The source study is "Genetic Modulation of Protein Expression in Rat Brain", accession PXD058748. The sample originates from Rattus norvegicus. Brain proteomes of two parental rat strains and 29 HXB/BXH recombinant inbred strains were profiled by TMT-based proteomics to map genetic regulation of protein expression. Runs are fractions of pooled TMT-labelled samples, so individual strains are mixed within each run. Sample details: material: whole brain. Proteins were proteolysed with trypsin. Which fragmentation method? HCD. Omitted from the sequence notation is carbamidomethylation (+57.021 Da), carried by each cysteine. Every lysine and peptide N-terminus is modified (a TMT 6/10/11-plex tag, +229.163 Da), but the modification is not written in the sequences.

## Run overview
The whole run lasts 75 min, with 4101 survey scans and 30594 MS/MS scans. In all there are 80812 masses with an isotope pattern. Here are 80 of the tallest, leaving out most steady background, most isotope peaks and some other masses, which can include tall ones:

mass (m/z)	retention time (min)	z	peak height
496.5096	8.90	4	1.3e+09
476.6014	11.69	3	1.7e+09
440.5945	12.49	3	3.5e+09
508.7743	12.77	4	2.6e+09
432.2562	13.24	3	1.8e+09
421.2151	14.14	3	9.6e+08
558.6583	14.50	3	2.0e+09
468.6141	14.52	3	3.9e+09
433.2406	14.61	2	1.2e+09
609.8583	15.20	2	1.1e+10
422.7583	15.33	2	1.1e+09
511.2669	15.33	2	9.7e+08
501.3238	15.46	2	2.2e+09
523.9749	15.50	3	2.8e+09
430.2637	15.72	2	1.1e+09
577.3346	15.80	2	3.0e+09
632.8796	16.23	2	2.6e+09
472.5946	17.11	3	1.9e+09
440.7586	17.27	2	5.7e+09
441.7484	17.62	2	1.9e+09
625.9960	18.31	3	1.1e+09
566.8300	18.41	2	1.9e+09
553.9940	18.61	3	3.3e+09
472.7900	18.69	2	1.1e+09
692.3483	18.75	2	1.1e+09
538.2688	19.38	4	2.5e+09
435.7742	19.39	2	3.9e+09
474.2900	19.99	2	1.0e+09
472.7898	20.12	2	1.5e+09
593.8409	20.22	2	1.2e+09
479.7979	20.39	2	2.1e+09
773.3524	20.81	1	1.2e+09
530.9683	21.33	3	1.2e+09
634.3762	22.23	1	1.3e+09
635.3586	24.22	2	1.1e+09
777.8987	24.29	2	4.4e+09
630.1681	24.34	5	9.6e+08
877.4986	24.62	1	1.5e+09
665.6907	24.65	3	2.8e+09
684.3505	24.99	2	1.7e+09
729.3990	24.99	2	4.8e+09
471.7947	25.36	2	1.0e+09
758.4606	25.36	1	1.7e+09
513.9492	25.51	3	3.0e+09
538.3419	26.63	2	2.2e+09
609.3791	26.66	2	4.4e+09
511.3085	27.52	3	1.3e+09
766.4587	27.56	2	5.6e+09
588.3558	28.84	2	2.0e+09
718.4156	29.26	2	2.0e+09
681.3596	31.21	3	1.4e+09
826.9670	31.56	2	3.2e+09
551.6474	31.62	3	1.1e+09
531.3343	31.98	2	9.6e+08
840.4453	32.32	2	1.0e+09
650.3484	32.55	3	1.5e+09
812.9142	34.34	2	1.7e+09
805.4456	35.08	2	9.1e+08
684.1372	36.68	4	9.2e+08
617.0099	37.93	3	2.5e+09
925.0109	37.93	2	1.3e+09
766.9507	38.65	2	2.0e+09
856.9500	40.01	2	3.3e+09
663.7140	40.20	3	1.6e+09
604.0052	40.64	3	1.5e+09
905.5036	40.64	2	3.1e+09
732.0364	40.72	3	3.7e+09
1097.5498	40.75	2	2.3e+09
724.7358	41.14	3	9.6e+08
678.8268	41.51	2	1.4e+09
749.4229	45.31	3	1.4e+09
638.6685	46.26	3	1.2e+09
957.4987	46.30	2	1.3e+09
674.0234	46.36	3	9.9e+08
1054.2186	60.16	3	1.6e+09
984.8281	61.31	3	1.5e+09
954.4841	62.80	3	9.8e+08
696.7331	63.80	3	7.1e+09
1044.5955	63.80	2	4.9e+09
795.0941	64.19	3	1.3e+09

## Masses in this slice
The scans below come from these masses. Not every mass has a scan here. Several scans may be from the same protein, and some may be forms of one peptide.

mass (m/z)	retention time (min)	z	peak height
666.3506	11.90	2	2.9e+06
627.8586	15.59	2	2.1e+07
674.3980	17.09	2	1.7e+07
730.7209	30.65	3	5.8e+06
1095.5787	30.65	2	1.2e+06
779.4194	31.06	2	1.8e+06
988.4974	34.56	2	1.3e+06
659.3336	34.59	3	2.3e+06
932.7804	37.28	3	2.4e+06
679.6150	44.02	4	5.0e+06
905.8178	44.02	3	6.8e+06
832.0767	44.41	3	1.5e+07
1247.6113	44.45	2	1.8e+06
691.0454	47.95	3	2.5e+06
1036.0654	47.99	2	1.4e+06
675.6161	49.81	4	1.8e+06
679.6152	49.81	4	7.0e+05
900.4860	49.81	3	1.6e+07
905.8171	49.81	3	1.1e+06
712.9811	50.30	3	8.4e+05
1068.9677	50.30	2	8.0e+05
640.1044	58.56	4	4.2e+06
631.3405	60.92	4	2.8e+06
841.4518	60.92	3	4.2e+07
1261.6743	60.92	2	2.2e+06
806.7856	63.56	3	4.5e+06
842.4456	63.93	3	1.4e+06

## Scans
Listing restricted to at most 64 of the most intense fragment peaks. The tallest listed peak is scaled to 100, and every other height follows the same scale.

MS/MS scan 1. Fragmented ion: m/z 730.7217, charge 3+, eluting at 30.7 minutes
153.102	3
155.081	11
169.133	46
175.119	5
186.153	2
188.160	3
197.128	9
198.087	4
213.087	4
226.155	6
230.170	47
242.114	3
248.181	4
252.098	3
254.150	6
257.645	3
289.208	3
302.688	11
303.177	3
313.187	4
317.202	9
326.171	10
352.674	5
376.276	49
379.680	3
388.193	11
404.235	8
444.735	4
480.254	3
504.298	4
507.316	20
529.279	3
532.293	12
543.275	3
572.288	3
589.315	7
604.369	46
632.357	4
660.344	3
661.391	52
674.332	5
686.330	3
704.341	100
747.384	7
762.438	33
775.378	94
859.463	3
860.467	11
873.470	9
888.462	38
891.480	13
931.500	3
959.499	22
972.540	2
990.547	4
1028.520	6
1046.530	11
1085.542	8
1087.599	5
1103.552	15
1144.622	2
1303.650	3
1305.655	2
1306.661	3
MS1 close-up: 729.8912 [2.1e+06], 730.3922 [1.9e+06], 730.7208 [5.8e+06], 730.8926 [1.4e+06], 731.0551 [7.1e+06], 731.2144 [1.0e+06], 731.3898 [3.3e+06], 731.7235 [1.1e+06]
Sequences that fit:
  SSQGDALASGPVETGPMK - 0.99
Peaks accounted for: int GP at 155.081; int PV-28 at 169.133; int PV at 197.128; intact tag at 230.170; int SGP at 242.114; int GPV at 254.150; a1 at 289.208; y3^2+ at 302.688; b1 at 317.202; int PVE at 326.171; y1 at 376.276; b2 at 404.235; a3 at 504.298; y2 at 507.316; b3 at 532.293; b4-17 at 572.288; b4 at 589.315; y3 at 604.369; y4 at 661.391; b5-18 at 686.330; b5 at 704.341; a6 at 747.384; y5 at 762.438; b6 at 775.378; a7 at 860.467; y6-18 at 873.470; b7 at 888.462; y6 at 891.480; a8 at 931.500; b8 at 959.499; y7-18 at 972.540; y7 at 990.547; b9-18 at 1028.520; b9 at 1046.530; b10-18 at 1085.542; y8 at 1087.599; b10 at 1103.552; y9 at 1144.622

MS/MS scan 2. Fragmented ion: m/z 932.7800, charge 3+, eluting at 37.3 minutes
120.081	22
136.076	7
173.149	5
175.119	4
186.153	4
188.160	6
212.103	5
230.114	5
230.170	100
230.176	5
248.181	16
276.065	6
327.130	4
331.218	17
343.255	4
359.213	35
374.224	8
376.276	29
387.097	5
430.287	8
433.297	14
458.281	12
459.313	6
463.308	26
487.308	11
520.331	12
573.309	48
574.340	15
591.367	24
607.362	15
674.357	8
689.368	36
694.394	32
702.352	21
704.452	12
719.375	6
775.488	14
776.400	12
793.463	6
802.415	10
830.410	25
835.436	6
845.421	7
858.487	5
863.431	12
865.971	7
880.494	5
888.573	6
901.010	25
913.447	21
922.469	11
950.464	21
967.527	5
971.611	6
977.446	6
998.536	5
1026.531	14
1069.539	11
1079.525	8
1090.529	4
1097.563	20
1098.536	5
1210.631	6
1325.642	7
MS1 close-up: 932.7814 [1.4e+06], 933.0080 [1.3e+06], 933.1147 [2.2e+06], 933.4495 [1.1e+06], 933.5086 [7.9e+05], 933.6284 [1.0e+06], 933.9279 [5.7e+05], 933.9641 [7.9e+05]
Sequences that fit:
  GSLSDSSSFLDTQCDSSVSSSGK - 0.99
Peaks accounted for: imm. F at 120.081; intact tag at 230.170; b2 at 374.224; y1 at 376.276; y2 at 433.297; a3 at 459.313; b3 at 487.308; y3 at 520.331; b4 at 574.340; y4 at 607.362; b5 at 689.368; y5 at 694.394; b6 at 776.400; y6 at 793.463; a7 at 835.436; b7-18 at 845.421; b7 at 863.431; y7 at 880.494; a8 at 922.469; b8 at 950.464; y8 at 967.527; b9-18 at 1079.525; b11 at 1325.642

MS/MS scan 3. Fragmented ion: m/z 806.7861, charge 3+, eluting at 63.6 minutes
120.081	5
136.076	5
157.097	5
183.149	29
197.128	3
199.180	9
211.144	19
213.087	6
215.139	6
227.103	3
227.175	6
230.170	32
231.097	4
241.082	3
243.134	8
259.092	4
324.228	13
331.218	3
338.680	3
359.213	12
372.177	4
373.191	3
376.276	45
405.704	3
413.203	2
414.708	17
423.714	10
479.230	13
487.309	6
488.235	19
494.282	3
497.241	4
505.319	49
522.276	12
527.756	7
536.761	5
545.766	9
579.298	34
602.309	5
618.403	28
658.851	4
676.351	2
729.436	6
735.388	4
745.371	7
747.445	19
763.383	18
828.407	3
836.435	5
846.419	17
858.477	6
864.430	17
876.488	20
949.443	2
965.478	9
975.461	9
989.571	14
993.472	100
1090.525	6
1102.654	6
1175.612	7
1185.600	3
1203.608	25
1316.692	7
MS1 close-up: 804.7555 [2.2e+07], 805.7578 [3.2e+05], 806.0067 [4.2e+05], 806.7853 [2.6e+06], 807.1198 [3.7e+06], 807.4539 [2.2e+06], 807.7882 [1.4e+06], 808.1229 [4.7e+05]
Sequences that fit:
  EYGPSTEPLLLLEEIEK - 0.99
Peaks accounted for: imm. Y at 136.076; int PL-28 at 183.149; int LL-28 at 199.180; int PL at 211.144; int TE-18 at 213.087; int LE-28 at 215.139; int EP at 227.103; int LL at 227.175; intact tag at 230.170; int TE at 231.097; int EE-18 at 241.082; int LE at 243.134; int EE at 259.092; int PLL at 324.228; a1 at 331.218; b1 at 359.213; int LEE at 372.177; y1 at 376.276; y2-18 at 487.309; a2 at 494.282; y2 at 505.319; b2 at 522.276; b3 at 579.298; y3 at 618.403; b4 at 676.351; y4-18 at 729.436; a5 at 735.388; b5-18 at 745.371; y4 at 747.445; b5 at 763.383; a6 at 836.435; b6-18 at 846.419; y5-18 at 858.477; b6 at 864.430; y5 at 876.488; a7 at 965.478; b7-18 at 975.461; y6 at 989.571; b7 at 993.472; b8 at 1090.525; y7 at 1102.654; a9 at 1175.612; b9-18 at 1185.600; b9 at 1203.608; b10 at 1316.692

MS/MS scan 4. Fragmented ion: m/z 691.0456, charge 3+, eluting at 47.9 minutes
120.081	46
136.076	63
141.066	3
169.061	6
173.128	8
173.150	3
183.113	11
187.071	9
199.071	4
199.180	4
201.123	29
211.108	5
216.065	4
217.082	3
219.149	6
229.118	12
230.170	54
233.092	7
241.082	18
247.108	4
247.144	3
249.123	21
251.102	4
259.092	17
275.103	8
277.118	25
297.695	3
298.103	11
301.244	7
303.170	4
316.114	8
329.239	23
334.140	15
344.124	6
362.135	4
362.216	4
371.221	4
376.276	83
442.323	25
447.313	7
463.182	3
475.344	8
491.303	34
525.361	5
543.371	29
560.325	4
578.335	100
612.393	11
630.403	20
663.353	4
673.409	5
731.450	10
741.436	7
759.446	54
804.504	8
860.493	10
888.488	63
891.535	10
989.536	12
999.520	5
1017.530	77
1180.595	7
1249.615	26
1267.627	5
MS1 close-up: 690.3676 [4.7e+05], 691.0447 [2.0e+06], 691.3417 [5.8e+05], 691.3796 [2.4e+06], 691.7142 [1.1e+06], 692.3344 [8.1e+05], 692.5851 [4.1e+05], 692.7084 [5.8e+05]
Sequences that fit:
  VLTSEEEYSLLSDK - 0.99
Peaks accounted for: imm. Y at 136.076; int SL-28 at 173.128; int SL-18 at 183.113; int SE-18 at 199.071; int SL at 201.123; int SE at 217.082; intact tag at 230.170; int YS-18 at 233.092; int EE-18 at 241.082; int YS at 251.102; int EE at 259.092; a1 at 301.244; b1 at 329.239; y1 at 376.276; b2 at 442.323; y2 at 491.303; b3-18 at 525.361; b3 at 543.371; y3-18 at 560.325; y3 at 578.335; b4-18 at 612.393; b4 at 630.403; y4-18 at 673.409; a5 at 731.450; b5-18 at 741.436; b5 at 759.446; y5 at 804.504; a6 at 860.493; b6 at 888.488; y6 at 891.535; a7 at 989.536; b7-18 at 999.520; b7 at 1017.530; b8 at 1180.595; b9-18 at 1249.615; b9 at 1267.627

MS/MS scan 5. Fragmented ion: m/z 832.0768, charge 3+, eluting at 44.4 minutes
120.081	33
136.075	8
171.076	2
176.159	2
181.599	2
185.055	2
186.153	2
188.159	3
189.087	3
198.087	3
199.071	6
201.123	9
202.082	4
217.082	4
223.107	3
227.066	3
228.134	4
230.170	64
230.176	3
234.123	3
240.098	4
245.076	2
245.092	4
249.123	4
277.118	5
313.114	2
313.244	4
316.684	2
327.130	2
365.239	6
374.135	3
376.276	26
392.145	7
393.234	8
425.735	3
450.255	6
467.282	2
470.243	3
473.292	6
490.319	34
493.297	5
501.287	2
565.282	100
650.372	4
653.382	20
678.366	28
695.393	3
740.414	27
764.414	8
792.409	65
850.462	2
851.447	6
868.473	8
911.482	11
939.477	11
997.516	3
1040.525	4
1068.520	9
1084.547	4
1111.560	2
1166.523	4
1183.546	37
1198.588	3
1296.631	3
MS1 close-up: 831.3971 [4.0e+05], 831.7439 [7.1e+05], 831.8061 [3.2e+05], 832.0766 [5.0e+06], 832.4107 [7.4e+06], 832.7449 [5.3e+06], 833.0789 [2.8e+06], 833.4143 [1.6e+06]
Sequences that fit:
  YGDINFEDLNSEQSYNK - 0.99
Peaks accounted for: imm. F at 120.081; imm. Y at 136.075; int SE-28 at 189.087; int SE-18 at 199.071; int NS at 202.082; int SE at 217.082; int ED-18 at 227.066; int IN at 228.134; intact tag at 230.170; int ED at 245.076; int FE-28 at 249.123; int FE at 277.118; a1 at 365.239; int FED-18 at 374.135; y1 at 376.276; int FED at 392.145; b1 at 393.234; y5-18^2+ at 425.735; b2 at 450.255; y2-17 at 473.292; y2 at 490.319; b3 at 565.282; a4 at 650.372; y3 at 653.382; b4 at 678.366; y4 at 740.414; a5 at 764.414; b5 at 792.409; y5-18 at 850.462; y5-17 at 851.447; y5 at 868.473; a6 at 911.482; b6 at 939.477; y6 at 997.516; a7 at 1040.525; b7 at 1068.520; y7 at 1084.547; b8-17 at 1166.523; b8 at 1183.546; y8 at 1198.588; b9 at 1296.631

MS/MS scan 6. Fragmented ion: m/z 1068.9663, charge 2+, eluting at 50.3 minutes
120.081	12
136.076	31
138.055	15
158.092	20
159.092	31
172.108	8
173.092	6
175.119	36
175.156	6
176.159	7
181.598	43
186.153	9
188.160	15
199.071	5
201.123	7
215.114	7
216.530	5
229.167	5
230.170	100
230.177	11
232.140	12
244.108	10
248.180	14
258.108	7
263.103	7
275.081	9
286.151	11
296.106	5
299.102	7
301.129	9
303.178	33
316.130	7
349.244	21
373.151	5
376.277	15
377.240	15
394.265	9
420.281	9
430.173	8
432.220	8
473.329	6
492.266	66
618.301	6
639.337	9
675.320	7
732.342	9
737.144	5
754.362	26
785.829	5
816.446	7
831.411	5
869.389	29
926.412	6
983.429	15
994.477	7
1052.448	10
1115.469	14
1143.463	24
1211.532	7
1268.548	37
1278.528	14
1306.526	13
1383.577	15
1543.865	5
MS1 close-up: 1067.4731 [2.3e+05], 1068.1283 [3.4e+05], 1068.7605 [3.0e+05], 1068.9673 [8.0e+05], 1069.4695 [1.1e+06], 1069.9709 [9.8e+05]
Sequences that fit:
  FDFDDGGCYVGGWEAGR - 0.99
Peaks accounted for: imm. F at 120.081; imm. Y at 136.076; y1-17 at 158.092; imm. W at 159.092; y1 at 175.119; y2-17 at 215.114; intact tag at 230.170; y2 at 232.140; int GW at 244.108; int EAG at 258.108; int DF at 263.103; int GGC at 275.081; y3-17 at 286.151; int GGW at 301.129; y3 at 303.178; int WE at 316.130; a1 at 349.244; int GWE at 373.151; b1 at 377.240; int GGWE at 430.173; y4 at 432.220; b2 at 492.266; y5 at 618.301; b3 at 639.337; y6 at 675.320; y7 at 732.342; b4 at 754.362; y8 at 831.411; b5 at 869.389; b6 at 926.412; b7 at 983.429; y9 at 994.477; a8 at 1115.469; b8 at 1143.463; y11 at 1211.532; y12 at 1268.548; a9 at 1278.528; b9 at 1306.526; y13 at 1383.577

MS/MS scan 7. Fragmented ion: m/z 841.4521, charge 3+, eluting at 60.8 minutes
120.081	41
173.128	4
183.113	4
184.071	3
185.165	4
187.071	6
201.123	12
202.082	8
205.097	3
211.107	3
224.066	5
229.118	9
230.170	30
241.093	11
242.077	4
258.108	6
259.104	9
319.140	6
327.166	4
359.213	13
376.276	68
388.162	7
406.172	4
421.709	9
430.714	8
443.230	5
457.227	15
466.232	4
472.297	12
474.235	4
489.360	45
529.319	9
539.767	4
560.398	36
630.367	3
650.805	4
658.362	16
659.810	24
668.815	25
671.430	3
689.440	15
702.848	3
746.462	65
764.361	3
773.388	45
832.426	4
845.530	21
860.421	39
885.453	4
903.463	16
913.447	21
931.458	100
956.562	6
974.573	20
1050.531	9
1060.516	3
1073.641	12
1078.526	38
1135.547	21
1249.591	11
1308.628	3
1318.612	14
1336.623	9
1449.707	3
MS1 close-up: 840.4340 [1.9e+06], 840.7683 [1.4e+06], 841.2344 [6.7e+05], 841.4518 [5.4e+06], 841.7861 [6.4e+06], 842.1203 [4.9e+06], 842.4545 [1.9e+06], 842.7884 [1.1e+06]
Sequences that fit:
  ELGEDSAFGNSLVEVGEALK - 0.99
Peaks accounted for: imm. F at 120.081; int SL-28 at 173.128; int SL-18 at 183.113; int NS-18 at 184.071; int GE at 187.071; int SL at 201.123; int NS at 202.082; int FG at 205.097; int VE-18 at 211.107; int VE at 229.118; intact tag at 230.170; int GNS-18 at 241.093; int GEA at 258.108; int GNS at 259.104; int FGN at 319.140; b1 at 359.213; y1 at 376.276; int FGNS at 406.172; b2 at 472.297; y2 at 489.360; b3 at 529.319; y3 at 560.398; a4 at 630.367; b4 at 658.362; y4-18 at 671.430; y4 at 689.440; y5 at 746.462; b5 at 773.388; a6 at 832.426; y6 at 845.530; b6 at 860.421; a7 at 903.463; b7-18 at 913.447; b7 at 931.458; y7-18 at 956.562; y7 at 974.573; a8 at 1050.531; b8-18 at 1060.516; y8 at 1073.641; b8 at 1078.526; b9 at 1135.547; b10 at 1249.591; a11 at 1308.628; b11-18 at 1318.612; b11 at 1336.623; b12 at 1449.707

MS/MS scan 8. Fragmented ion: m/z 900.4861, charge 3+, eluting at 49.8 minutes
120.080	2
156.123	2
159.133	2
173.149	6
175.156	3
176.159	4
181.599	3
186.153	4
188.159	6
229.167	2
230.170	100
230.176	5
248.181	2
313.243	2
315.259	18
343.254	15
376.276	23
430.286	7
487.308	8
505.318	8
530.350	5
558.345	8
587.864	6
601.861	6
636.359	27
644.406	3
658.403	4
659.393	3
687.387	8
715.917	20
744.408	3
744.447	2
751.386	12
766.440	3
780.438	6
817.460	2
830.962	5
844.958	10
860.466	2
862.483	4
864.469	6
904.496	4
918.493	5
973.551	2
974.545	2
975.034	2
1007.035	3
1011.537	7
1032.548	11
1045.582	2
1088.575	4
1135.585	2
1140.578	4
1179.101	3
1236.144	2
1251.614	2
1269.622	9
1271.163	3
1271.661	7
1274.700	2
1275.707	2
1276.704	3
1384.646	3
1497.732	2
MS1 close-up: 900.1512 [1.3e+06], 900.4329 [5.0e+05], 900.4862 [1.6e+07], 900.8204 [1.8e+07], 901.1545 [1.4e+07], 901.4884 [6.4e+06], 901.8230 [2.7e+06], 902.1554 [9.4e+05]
Sequences that fit:
  ISGAEGTKLDEEFLDMEK - 0.99
Peaks accounted for: imm. F at 120.080; intact tag at 230.170; a1 at 315.259; b1 at 343.254; y1 at 376.276; b2 at 430.286; b3 at 487.308; y2 at 505.318; a4 at 530.350; b4 at 558.345; b8^2+ at 601.861; y3 at 636.359; b9^2+ at 658.403; a5 at 659.393; b5 at 687.387; b10^2+ at 715.917; b6 at 744.408; y4 at 751.386; b11^2+ at 780.438; b12^2+ at 844.958; y5 at 864.469; b13^2+ at 918.493; b14^2+ at 975.034; y13^2+ at 1007.035; y6 at 1011.537; b15^2+ at 1032.548; y16^2+ at 1135.585; y7 at 1140.578; y17^2+ at 1179.101; y8-18 at 1251.614; y8 at 1269.622; y9 at 1384.646; y10 at 1497.732

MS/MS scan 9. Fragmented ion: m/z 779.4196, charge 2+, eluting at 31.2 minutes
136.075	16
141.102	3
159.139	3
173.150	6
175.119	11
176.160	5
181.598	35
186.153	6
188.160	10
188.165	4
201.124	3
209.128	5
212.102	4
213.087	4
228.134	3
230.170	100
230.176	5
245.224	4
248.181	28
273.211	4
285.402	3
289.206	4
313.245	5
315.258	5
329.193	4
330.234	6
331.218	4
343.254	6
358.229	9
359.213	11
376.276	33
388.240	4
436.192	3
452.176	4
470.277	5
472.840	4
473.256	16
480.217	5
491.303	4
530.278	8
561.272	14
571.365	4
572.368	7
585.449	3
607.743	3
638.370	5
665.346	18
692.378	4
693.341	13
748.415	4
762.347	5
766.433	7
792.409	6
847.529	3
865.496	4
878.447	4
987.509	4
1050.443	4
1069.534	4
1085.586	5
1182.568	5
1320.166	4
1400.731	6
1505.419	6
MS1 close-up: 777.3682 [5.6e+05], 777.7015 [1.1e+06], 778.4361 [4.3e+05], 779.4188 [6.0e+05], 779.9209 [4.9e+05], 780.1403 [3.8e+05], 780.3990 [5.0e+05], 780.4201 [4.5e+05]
Sequences that fit:
  QDGYVQFDK - 0.99
Peaks accounted for: imm. Y at 136.075; intact tag at 230.170; a1 at 330.234; b1 at 358.229; y1 at 376.276; b2 at 473.256; y2 at 491.303; b3 at 530.278; y3 at 638.370; a4 at 665.346; b4 at 693.341; y4-18 at 748.415; y4 at 766.433; b5 at 792.409; y5 at 865.496; y7 at 1085.586; b8 at 1182.568

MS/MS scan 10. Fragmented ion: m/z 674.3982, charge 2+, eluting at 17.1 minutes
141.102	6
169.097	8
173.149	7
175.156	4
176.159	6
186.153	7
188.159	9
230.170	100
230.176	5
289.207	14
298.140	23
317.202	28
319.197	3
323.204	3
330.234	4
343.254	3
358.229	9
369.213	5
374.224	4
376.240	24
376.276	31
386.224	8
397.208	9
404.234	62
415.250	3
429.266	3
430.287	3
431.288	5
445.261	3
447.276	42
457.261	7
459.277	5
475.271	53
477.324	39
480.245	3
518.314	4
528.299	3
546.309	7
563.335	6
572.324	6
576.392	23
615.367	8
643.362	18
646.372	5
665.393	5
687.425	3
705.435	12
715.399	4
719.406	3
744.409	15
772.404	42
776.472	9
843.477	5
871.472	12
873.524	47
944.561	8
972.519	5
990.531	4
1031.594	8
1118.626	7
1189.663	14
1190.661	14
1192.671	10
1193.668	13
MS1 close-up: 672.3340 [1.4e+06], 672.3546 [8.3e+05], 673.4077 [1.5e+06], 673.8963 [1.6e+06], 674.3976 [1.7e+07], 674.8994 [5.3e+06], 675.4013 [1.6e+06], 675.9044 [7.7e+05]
Sequences that fit:
  SSAPAEVTK - 0.99
Peaks accounted for: int AP-28 at 141.102; int AP at 169.097; intact tag at 230.170; a1 at 289.207; int PAE at 298.140; b1 at 317.202; a2 at 376.240; y1 at 376.276; b2-18 at 386.224; int PAEV at 397.208; b2 at 404.234; a3 at 447.276; b3-18 at 457.261; b3 at 475.271; y2 at 477.324; b4 at 572.324; y3 at 576.392; a5 at 615.367; b5 at 643.362; prec-18^2+ at 665.393; y4-18 at 687.425; y4 at 705.435; a6 at 744.409; b6 at 772.404; y5 at 776.472; a7 at 843.477; b7 at 871.472; y6 at 873.524; y7 at 944.561; b8 at 972.519; y8 at 1031.594

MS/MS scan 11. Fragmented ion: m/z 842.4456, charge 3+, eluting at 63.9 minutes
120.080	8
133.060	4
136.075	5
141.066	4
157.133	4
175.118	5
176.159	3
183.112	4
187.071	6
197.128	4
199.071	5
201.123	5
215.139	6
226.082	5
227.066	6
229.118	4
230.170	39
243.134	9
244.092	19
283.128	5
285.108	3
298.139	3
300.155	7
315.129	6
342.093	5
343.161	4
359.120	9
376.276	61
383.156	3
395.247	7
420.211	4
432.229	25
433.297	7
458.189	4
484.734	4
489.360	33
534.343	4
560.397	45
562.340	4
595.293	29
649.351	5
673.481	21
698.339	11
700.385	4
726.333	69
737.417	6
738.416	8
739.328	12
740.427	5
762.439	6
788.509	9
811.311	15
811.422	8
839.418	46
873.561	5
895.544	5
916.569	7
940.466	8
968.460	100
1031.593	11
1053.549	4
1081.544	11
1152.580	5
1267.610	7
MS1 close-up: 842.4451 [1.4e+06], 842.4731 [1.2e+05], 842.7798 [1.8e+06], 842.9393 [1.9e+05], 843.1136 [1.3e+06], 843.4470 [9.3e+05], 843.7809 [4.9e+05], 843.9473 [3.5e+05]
Sequences that fit:
  SDYMLEIADQVDQDIALK - 0.99
Peaks accounted for: imm. Y at 136.075; int AD at 187.071; int DI-28 at 201.123; int LE-28 at 215.139; int DI at 229.118; intact tag at 230.170; int LE at 243.134; int DQ at 244.092; int IAD at 300.155; int ADQ at 315.129; int DQV at 343.161; int DQD at 359.120; y1 at 376.276; b2 at 432.229; int DQVD at 458.189; y2 at 489.360; y3 at 560.397; b3 at 595.293; y4 at 673.481; a4 at 698.339; b4 at 726.333; y5 at 788.509; a5 at 811.422; b5 at 839.418; y6 at 916.569; a6 at 940.466; b6 at 968.460; y7 at 1031.593; a7 at 1053.549; b7 at 1081.544; b8 at 1152.580; b9 at 1267.610

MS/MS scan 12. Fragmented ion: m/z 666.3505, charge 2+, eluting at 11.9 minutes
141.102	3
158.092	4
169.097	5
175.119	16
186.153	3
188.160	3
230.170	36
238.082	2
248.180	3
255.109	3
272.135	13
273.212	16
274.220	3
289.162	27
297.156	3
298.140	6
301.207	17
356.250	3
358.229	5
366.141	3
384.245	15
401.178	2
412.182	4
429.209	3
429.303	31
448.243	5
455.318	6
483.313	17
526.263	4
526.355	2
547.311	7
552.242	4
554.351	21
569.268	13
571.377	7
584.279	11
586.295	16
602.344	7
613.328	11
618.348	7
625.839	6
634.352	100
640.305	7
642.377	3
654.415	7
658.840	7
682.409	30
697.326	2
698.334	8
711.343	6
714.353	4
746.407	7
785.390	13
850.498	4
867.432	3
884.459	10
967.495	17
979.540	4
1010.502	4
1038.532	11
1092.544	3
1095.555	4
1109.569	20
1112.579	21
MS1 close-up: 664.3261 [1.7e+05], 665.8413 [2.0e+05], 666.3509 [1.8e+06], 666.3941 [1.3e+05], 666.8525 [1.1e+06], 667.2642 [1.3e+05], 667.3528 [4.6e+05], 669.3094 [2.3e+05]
Sequences that fit:
  AM[Oxidation]VAQPAENR - 0.99
Peaks accounted for: y1-17 at 158.092; y1 at 175.119; intact tag at 230.170; y2-17 at 272.135; a1 at 273.212; y2 at 289.162; int AQP at 297.156; int PAE at 298.140; b1 at 301.207; b2-64 at 384.245; y3-17 at 401.178; int PAEN at 412.182; b2 at 448.243; b3-64 at 483.313; b3 at 547.311; b4-64 at 554.351; y5-17 at 569.268; y5 at 586.295; b4 at 618.348; prec-64^2+ at 634.352; b5-64 at 682.409; y6-17 at 697.326; y6 at 714.353; b5 at 746.407; y7 at 785.390; b7-64 at 850.498; y8-17 at 867.432; y8 at 884.459; y9-64 at 967.495; b8-64 at 979.540

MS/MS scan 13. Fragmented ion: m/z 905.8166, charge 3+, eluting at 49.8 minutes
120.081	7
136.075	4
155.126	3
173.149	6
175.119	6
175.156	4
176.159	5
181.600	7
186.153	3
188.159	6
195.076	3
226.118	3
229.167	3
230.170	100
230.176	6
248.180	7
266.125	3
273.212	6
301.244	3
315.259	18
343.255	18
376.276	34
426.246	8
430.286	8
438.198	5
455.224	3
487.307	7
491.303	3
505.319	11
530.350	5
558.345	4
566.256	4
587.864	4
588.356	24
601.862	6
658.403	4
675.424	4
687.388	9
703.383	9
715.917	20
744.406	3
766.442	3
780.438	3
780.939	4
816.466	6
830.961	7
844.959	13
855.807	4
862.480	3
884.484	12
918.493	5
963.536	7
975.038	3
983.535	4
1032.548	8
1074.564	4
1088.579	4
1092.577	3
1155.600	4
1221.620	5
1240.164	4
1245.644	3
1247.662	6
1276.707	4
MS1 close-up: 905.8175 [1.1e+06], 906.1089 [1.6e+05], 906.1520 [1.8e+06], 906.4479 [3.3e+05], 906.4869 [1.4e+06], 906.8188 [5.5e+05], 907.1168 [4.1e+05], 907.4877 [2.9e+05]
Compared with scan 8, the neutral mass is about 15.99 Da heavier. Recurring here: that scan's b10^2+, b11^2+, b12^2+, b13^2+, b14^2+, b15^2+, y1 and y2.
Sequences that fit:
  ISGAEGTKLDEEFLDM[Oxidation]EK - 0.99
Peaks accounted for: imm. F at 120.081; intact tag at 230.170; a1 at 315.259; b1 at 343.255; y1 at 376.276; b2 at 430.286; b3 at 487.307; y2 at 505.319; a4 at 530.350; b4 at 558.345; y3-64 at 588.356; b8^2+ at 601.862; b9^2+ at 658.403; b5 at 687.388; y4-64 at 703.383; b10^2+ at 715.917; b6 at 744.406; b11^2+ at 780.438; b11^2+ isotope at 780.939; y5-64 at 816.466; b12^2+ at 844.959; prec-64^3+ at 884.484; b13^2+ at 918.493; y6-64 at 963.536; b14^2+ at 975.038; b15^2+ at 1032.548; y7-64 at 1092.577; y8-64 at 1221.620

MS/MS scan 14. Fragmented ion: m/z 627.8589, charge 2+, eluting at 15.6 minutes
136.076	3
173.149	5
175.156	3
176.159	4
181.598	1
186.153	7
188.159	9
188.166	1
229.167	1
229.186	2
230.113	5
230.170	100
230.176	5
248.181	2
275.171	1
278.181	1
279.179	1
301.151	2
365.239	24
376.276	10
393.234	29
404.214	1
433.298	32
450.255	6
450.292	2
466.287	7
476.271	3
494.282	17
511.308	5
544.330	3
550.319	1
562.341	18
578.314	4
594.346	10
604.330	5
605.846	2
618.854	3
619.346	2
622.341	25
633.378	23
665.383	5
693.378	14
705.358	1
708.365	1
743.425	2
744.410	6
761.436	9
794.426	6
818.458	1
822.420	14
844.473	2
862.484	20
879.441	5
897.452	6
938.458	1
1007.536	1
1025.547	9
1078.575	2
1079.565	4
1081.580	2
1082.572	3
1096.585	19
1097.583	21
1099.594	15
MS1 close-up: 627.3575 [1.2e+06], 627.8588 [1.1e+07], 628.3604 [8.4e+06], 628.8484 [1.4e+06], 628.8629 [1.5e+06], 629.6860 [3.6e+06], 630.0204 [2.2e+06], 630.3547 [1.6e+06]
Sequences that fit:
  YTQAEGK - 0.99
Peaks accounted for: imm. Y at 136.076; int TQ at 230.113; intact tag at 230.170; int TQA at 301.151; a1 at 365.239; y1 at 376.276; b1 at 393.234; y2 at 433.298; a2 at 466.287; b2-18 at 476.271; b2 at 494.282; y3-18 at 544.330; y3 at 562.341; a3 at 594.346; b3-18 at 604.330; prec-18^2+ at 618.854; prec-17^2+ at 619.346; b3 at 622.341; y4 at 633.378; a4 at 665.383; b4 at 693.378; y5-18 at 743.425; y5-17 at 744.410; y5 at 761.436; a5 at 794.426; b5 at 822.420; y6-18 at 844.473; y6 at 862.484; b6 at 879.441

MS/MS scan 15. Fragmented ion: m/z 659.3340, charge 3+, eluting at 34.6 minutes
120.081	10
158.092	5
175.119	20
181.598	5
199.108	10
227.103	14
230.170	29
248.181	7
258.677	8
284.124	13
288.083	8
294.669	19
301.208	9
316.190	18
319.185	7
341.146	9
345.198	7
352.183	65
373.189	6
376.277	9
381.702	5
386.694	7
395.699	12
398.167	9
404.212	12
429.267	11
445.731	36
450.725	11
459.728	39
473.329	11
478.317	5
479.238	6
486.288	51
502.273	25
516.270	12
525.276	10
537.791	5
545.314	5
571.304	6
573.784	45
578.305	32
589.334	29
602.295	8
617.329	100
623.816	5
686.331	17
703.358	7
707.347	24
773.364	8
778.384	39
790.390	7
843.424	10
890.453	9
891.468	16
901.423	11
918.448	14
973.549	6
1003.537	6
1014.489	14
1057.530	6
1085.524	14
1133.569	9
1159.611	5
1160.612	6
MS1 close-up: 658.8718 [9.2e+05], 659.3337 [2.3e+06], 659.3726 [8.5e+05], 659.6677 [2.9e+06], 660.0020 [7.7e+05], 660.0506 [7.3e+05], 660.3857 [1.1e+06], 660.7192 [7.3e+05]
Sequences that fit:
  AQGMPEGGGALAEGFQAR - 0.99
Peaks accounted for: imm. F at 120.081; y1-17 at 158.092; y1 at 175.119; intact tag at 230.170; int PEG at 284.124; b1 at 301.208; int PEGG at 341.146; int PEGGG at 398.167; b2 at 429.267; b3 at 486.288; y5 at 578.305; a4 at 589.334; b4 at 617.329; y6 at 707.347; y7 at 778.384; b6 at 843.424; y8 at 891.468; b9 at 1014.489; a10 at 1057.530; b10 at 1085.524; y12 at 1133.569

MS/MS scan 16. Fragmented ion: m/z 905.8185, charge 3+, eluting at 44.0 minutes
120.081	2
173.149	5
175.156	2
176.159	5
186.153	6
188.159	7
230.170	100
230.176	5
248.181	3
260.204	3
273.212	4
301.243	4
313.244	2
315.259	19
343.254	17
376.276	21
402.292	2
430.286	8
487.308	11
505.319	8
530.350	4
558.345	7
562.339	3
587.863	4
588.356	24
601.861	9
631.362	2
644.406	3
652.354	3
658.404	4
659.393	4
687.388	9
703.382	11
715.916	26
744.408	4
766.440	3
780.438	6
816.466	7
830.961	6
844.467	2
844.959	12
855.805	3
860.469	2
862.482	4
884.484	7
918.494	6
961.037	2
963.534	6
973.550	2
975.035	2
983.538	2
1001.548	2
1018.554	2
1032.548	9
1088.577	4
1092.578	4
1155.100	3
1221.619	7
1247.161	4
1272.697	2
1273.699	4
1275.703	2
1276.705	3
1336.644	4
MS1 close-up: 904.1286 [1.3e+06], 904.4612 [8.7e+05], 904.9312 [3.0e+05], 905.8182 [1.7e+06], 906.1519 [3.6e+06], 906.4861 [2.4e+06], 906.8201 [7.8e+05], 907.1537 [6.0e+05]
The same precursor as scan 13, but 6 min earlier. The peaks in common include that scan's b10^2+, b11^2+, b12^2+, b13^2+, b14^2+, b15^2+, y1 and y2.
Sequences that fit:
  ISGAEGTKLDEEFLDM[Oxidation]EK - 0.99
Peaks accounted for: imm. F at 120.081; intact tag at 230.170; a1 at 315.259; b1 at 343.254; y1 at 376.276; a2 at 402.292; b2 at 430.286; b3 at 487.308; y2 at 505.319; a4 at 530.350; b4 at 558.345; y3-64 at 588.356; b8^2+ at 601.861; y3 at 652.354; b9^2+ at 658.404; a5 at 659.393; b5 at 687.388; y4-64 at 703.382; b10^2+ at 715.916; b6 at 744.408; b11^2+ at 780.438; y5-64 at 816.466; b12^2+ at 844.959; prec-64^3+ at 884.484; b13^2+ at 918.494; y6-64 at 963.534; b14^2+ at 975.035; b15^2+ at 1032.548; y7-64 at 1092.578; y8-64 at 1221.619; y9-64 at 1336.644

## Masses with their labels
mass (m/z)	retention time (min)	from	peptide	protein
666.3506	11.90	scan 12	AM[Oxidation]VAQPAENR	Niban1
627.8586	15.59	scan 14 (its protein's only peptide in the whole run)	YTQAEGK	Acyp1 (rests on one peptide)
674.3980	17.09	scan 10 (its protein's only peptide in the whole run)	SSAPAEVTK	Ednrb (rests on one peptide)
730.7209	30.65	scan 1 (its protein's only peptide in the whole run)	SSQGDALASGPVETGPMK	Mtor (rests on one peptide)
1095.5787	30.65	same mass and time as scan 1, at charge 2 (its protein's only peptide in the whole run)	SSQGDALASGPVETGPMK	Mtor (rests on one peptide)
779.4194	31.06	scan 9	QDGYVQFDK	Kirrel3
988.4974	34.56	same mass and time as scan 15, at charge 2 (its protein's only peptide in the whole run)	AQGMPEGGGALAEGFQAR	Mfn1 (rests on one peptide)
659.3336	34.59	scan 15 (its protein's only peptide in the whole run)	AQGMPEGGGALAEGFQAR	Mfn1 (rests on one peptide)
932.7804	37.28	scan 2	GSLSDSSSFLDTQCDSSVSSSGK	Kirrel3
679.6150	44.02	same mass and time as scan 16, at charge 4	ISGAEGTKLDEEFLDM[Oxidation]EK	Sh3gl3
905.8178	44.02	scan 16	ISGAEGTKLDEEFLDM[Oxidation]EK	Sh3gl3
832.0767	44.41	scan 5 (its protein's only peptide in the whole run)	YGDINFEDLNSEQSYNK	Rdh14 (rests on one peptide)
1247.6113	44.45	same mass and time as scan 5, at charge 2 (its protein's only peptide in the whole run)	YGDINFEDLNSEQSYNK	Rdh14 (rests on one peptide)
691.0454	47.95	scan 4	VLTSEEEYSLLSDK	Niban1
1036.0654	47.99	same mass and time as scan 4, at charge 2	VLTSEEEYSLLSDK	Niban1
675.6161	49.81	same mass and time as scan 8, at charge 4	ISGAEGTKLDEEFLDMEK	Sh3gl3
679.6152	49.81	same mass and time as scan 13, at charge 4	ISGAEGTKLDEEFLDM[Oxidation]EK	Sh3gl3
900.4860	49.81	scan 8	ISGAEGTKLDEEFLDMEK	Sh3gl3
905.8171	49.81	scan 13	ISGAEGTKLDEEFLDM[Oxidation]EK	Sh3gl3
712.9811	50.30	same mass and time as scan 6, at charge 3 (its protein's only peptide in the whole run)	FDFDDGGCYVGGWEAGR	Jph4 (rests on one peptide)
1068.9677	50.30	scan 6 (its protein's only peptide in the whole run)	FDFDDGGCYVGGWEAGR	Jph4 (rests on one peptide)
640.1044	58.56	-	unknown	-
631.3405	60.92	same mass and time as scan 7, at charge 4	ELGEDSAFGNSLVEVGEALK	Sh3gl3
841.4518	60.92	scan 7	ELGEDSAFGNSLVEVGEALK	Sh3gl3
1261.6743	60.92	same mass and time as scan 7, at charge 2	ELGEDSAFGNSLVEVGEALK	Sh3gl3
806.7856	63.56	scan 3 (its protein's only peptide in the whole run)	EYGPSTEPLLLLEEIEK	N4bp1 (rests on one peptide)
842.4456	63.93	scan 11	SDYMLEIADQVDQDIALK	Ptk2

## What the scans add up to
- Scans 2 and 9: 2 peptides of Kirre like nephrin family adhesion molecule 3 (Kirrel3, A0A8I5ZQV3). These scans cover residues 739-770 of its 803 residues.
- Scans 4 and 12: 2 peptides of Protein Niban 1 (Niban1, Q9ESN0). These scans cover residues 125-138 and 328-337 of its 937 residues.
- Scans 7, 8, 13 and 16: 2 peptides of Endophilin-A3 (Sh3gl3, O35180). These scans cover residues 21-38 and 103-122 of its 347 residues.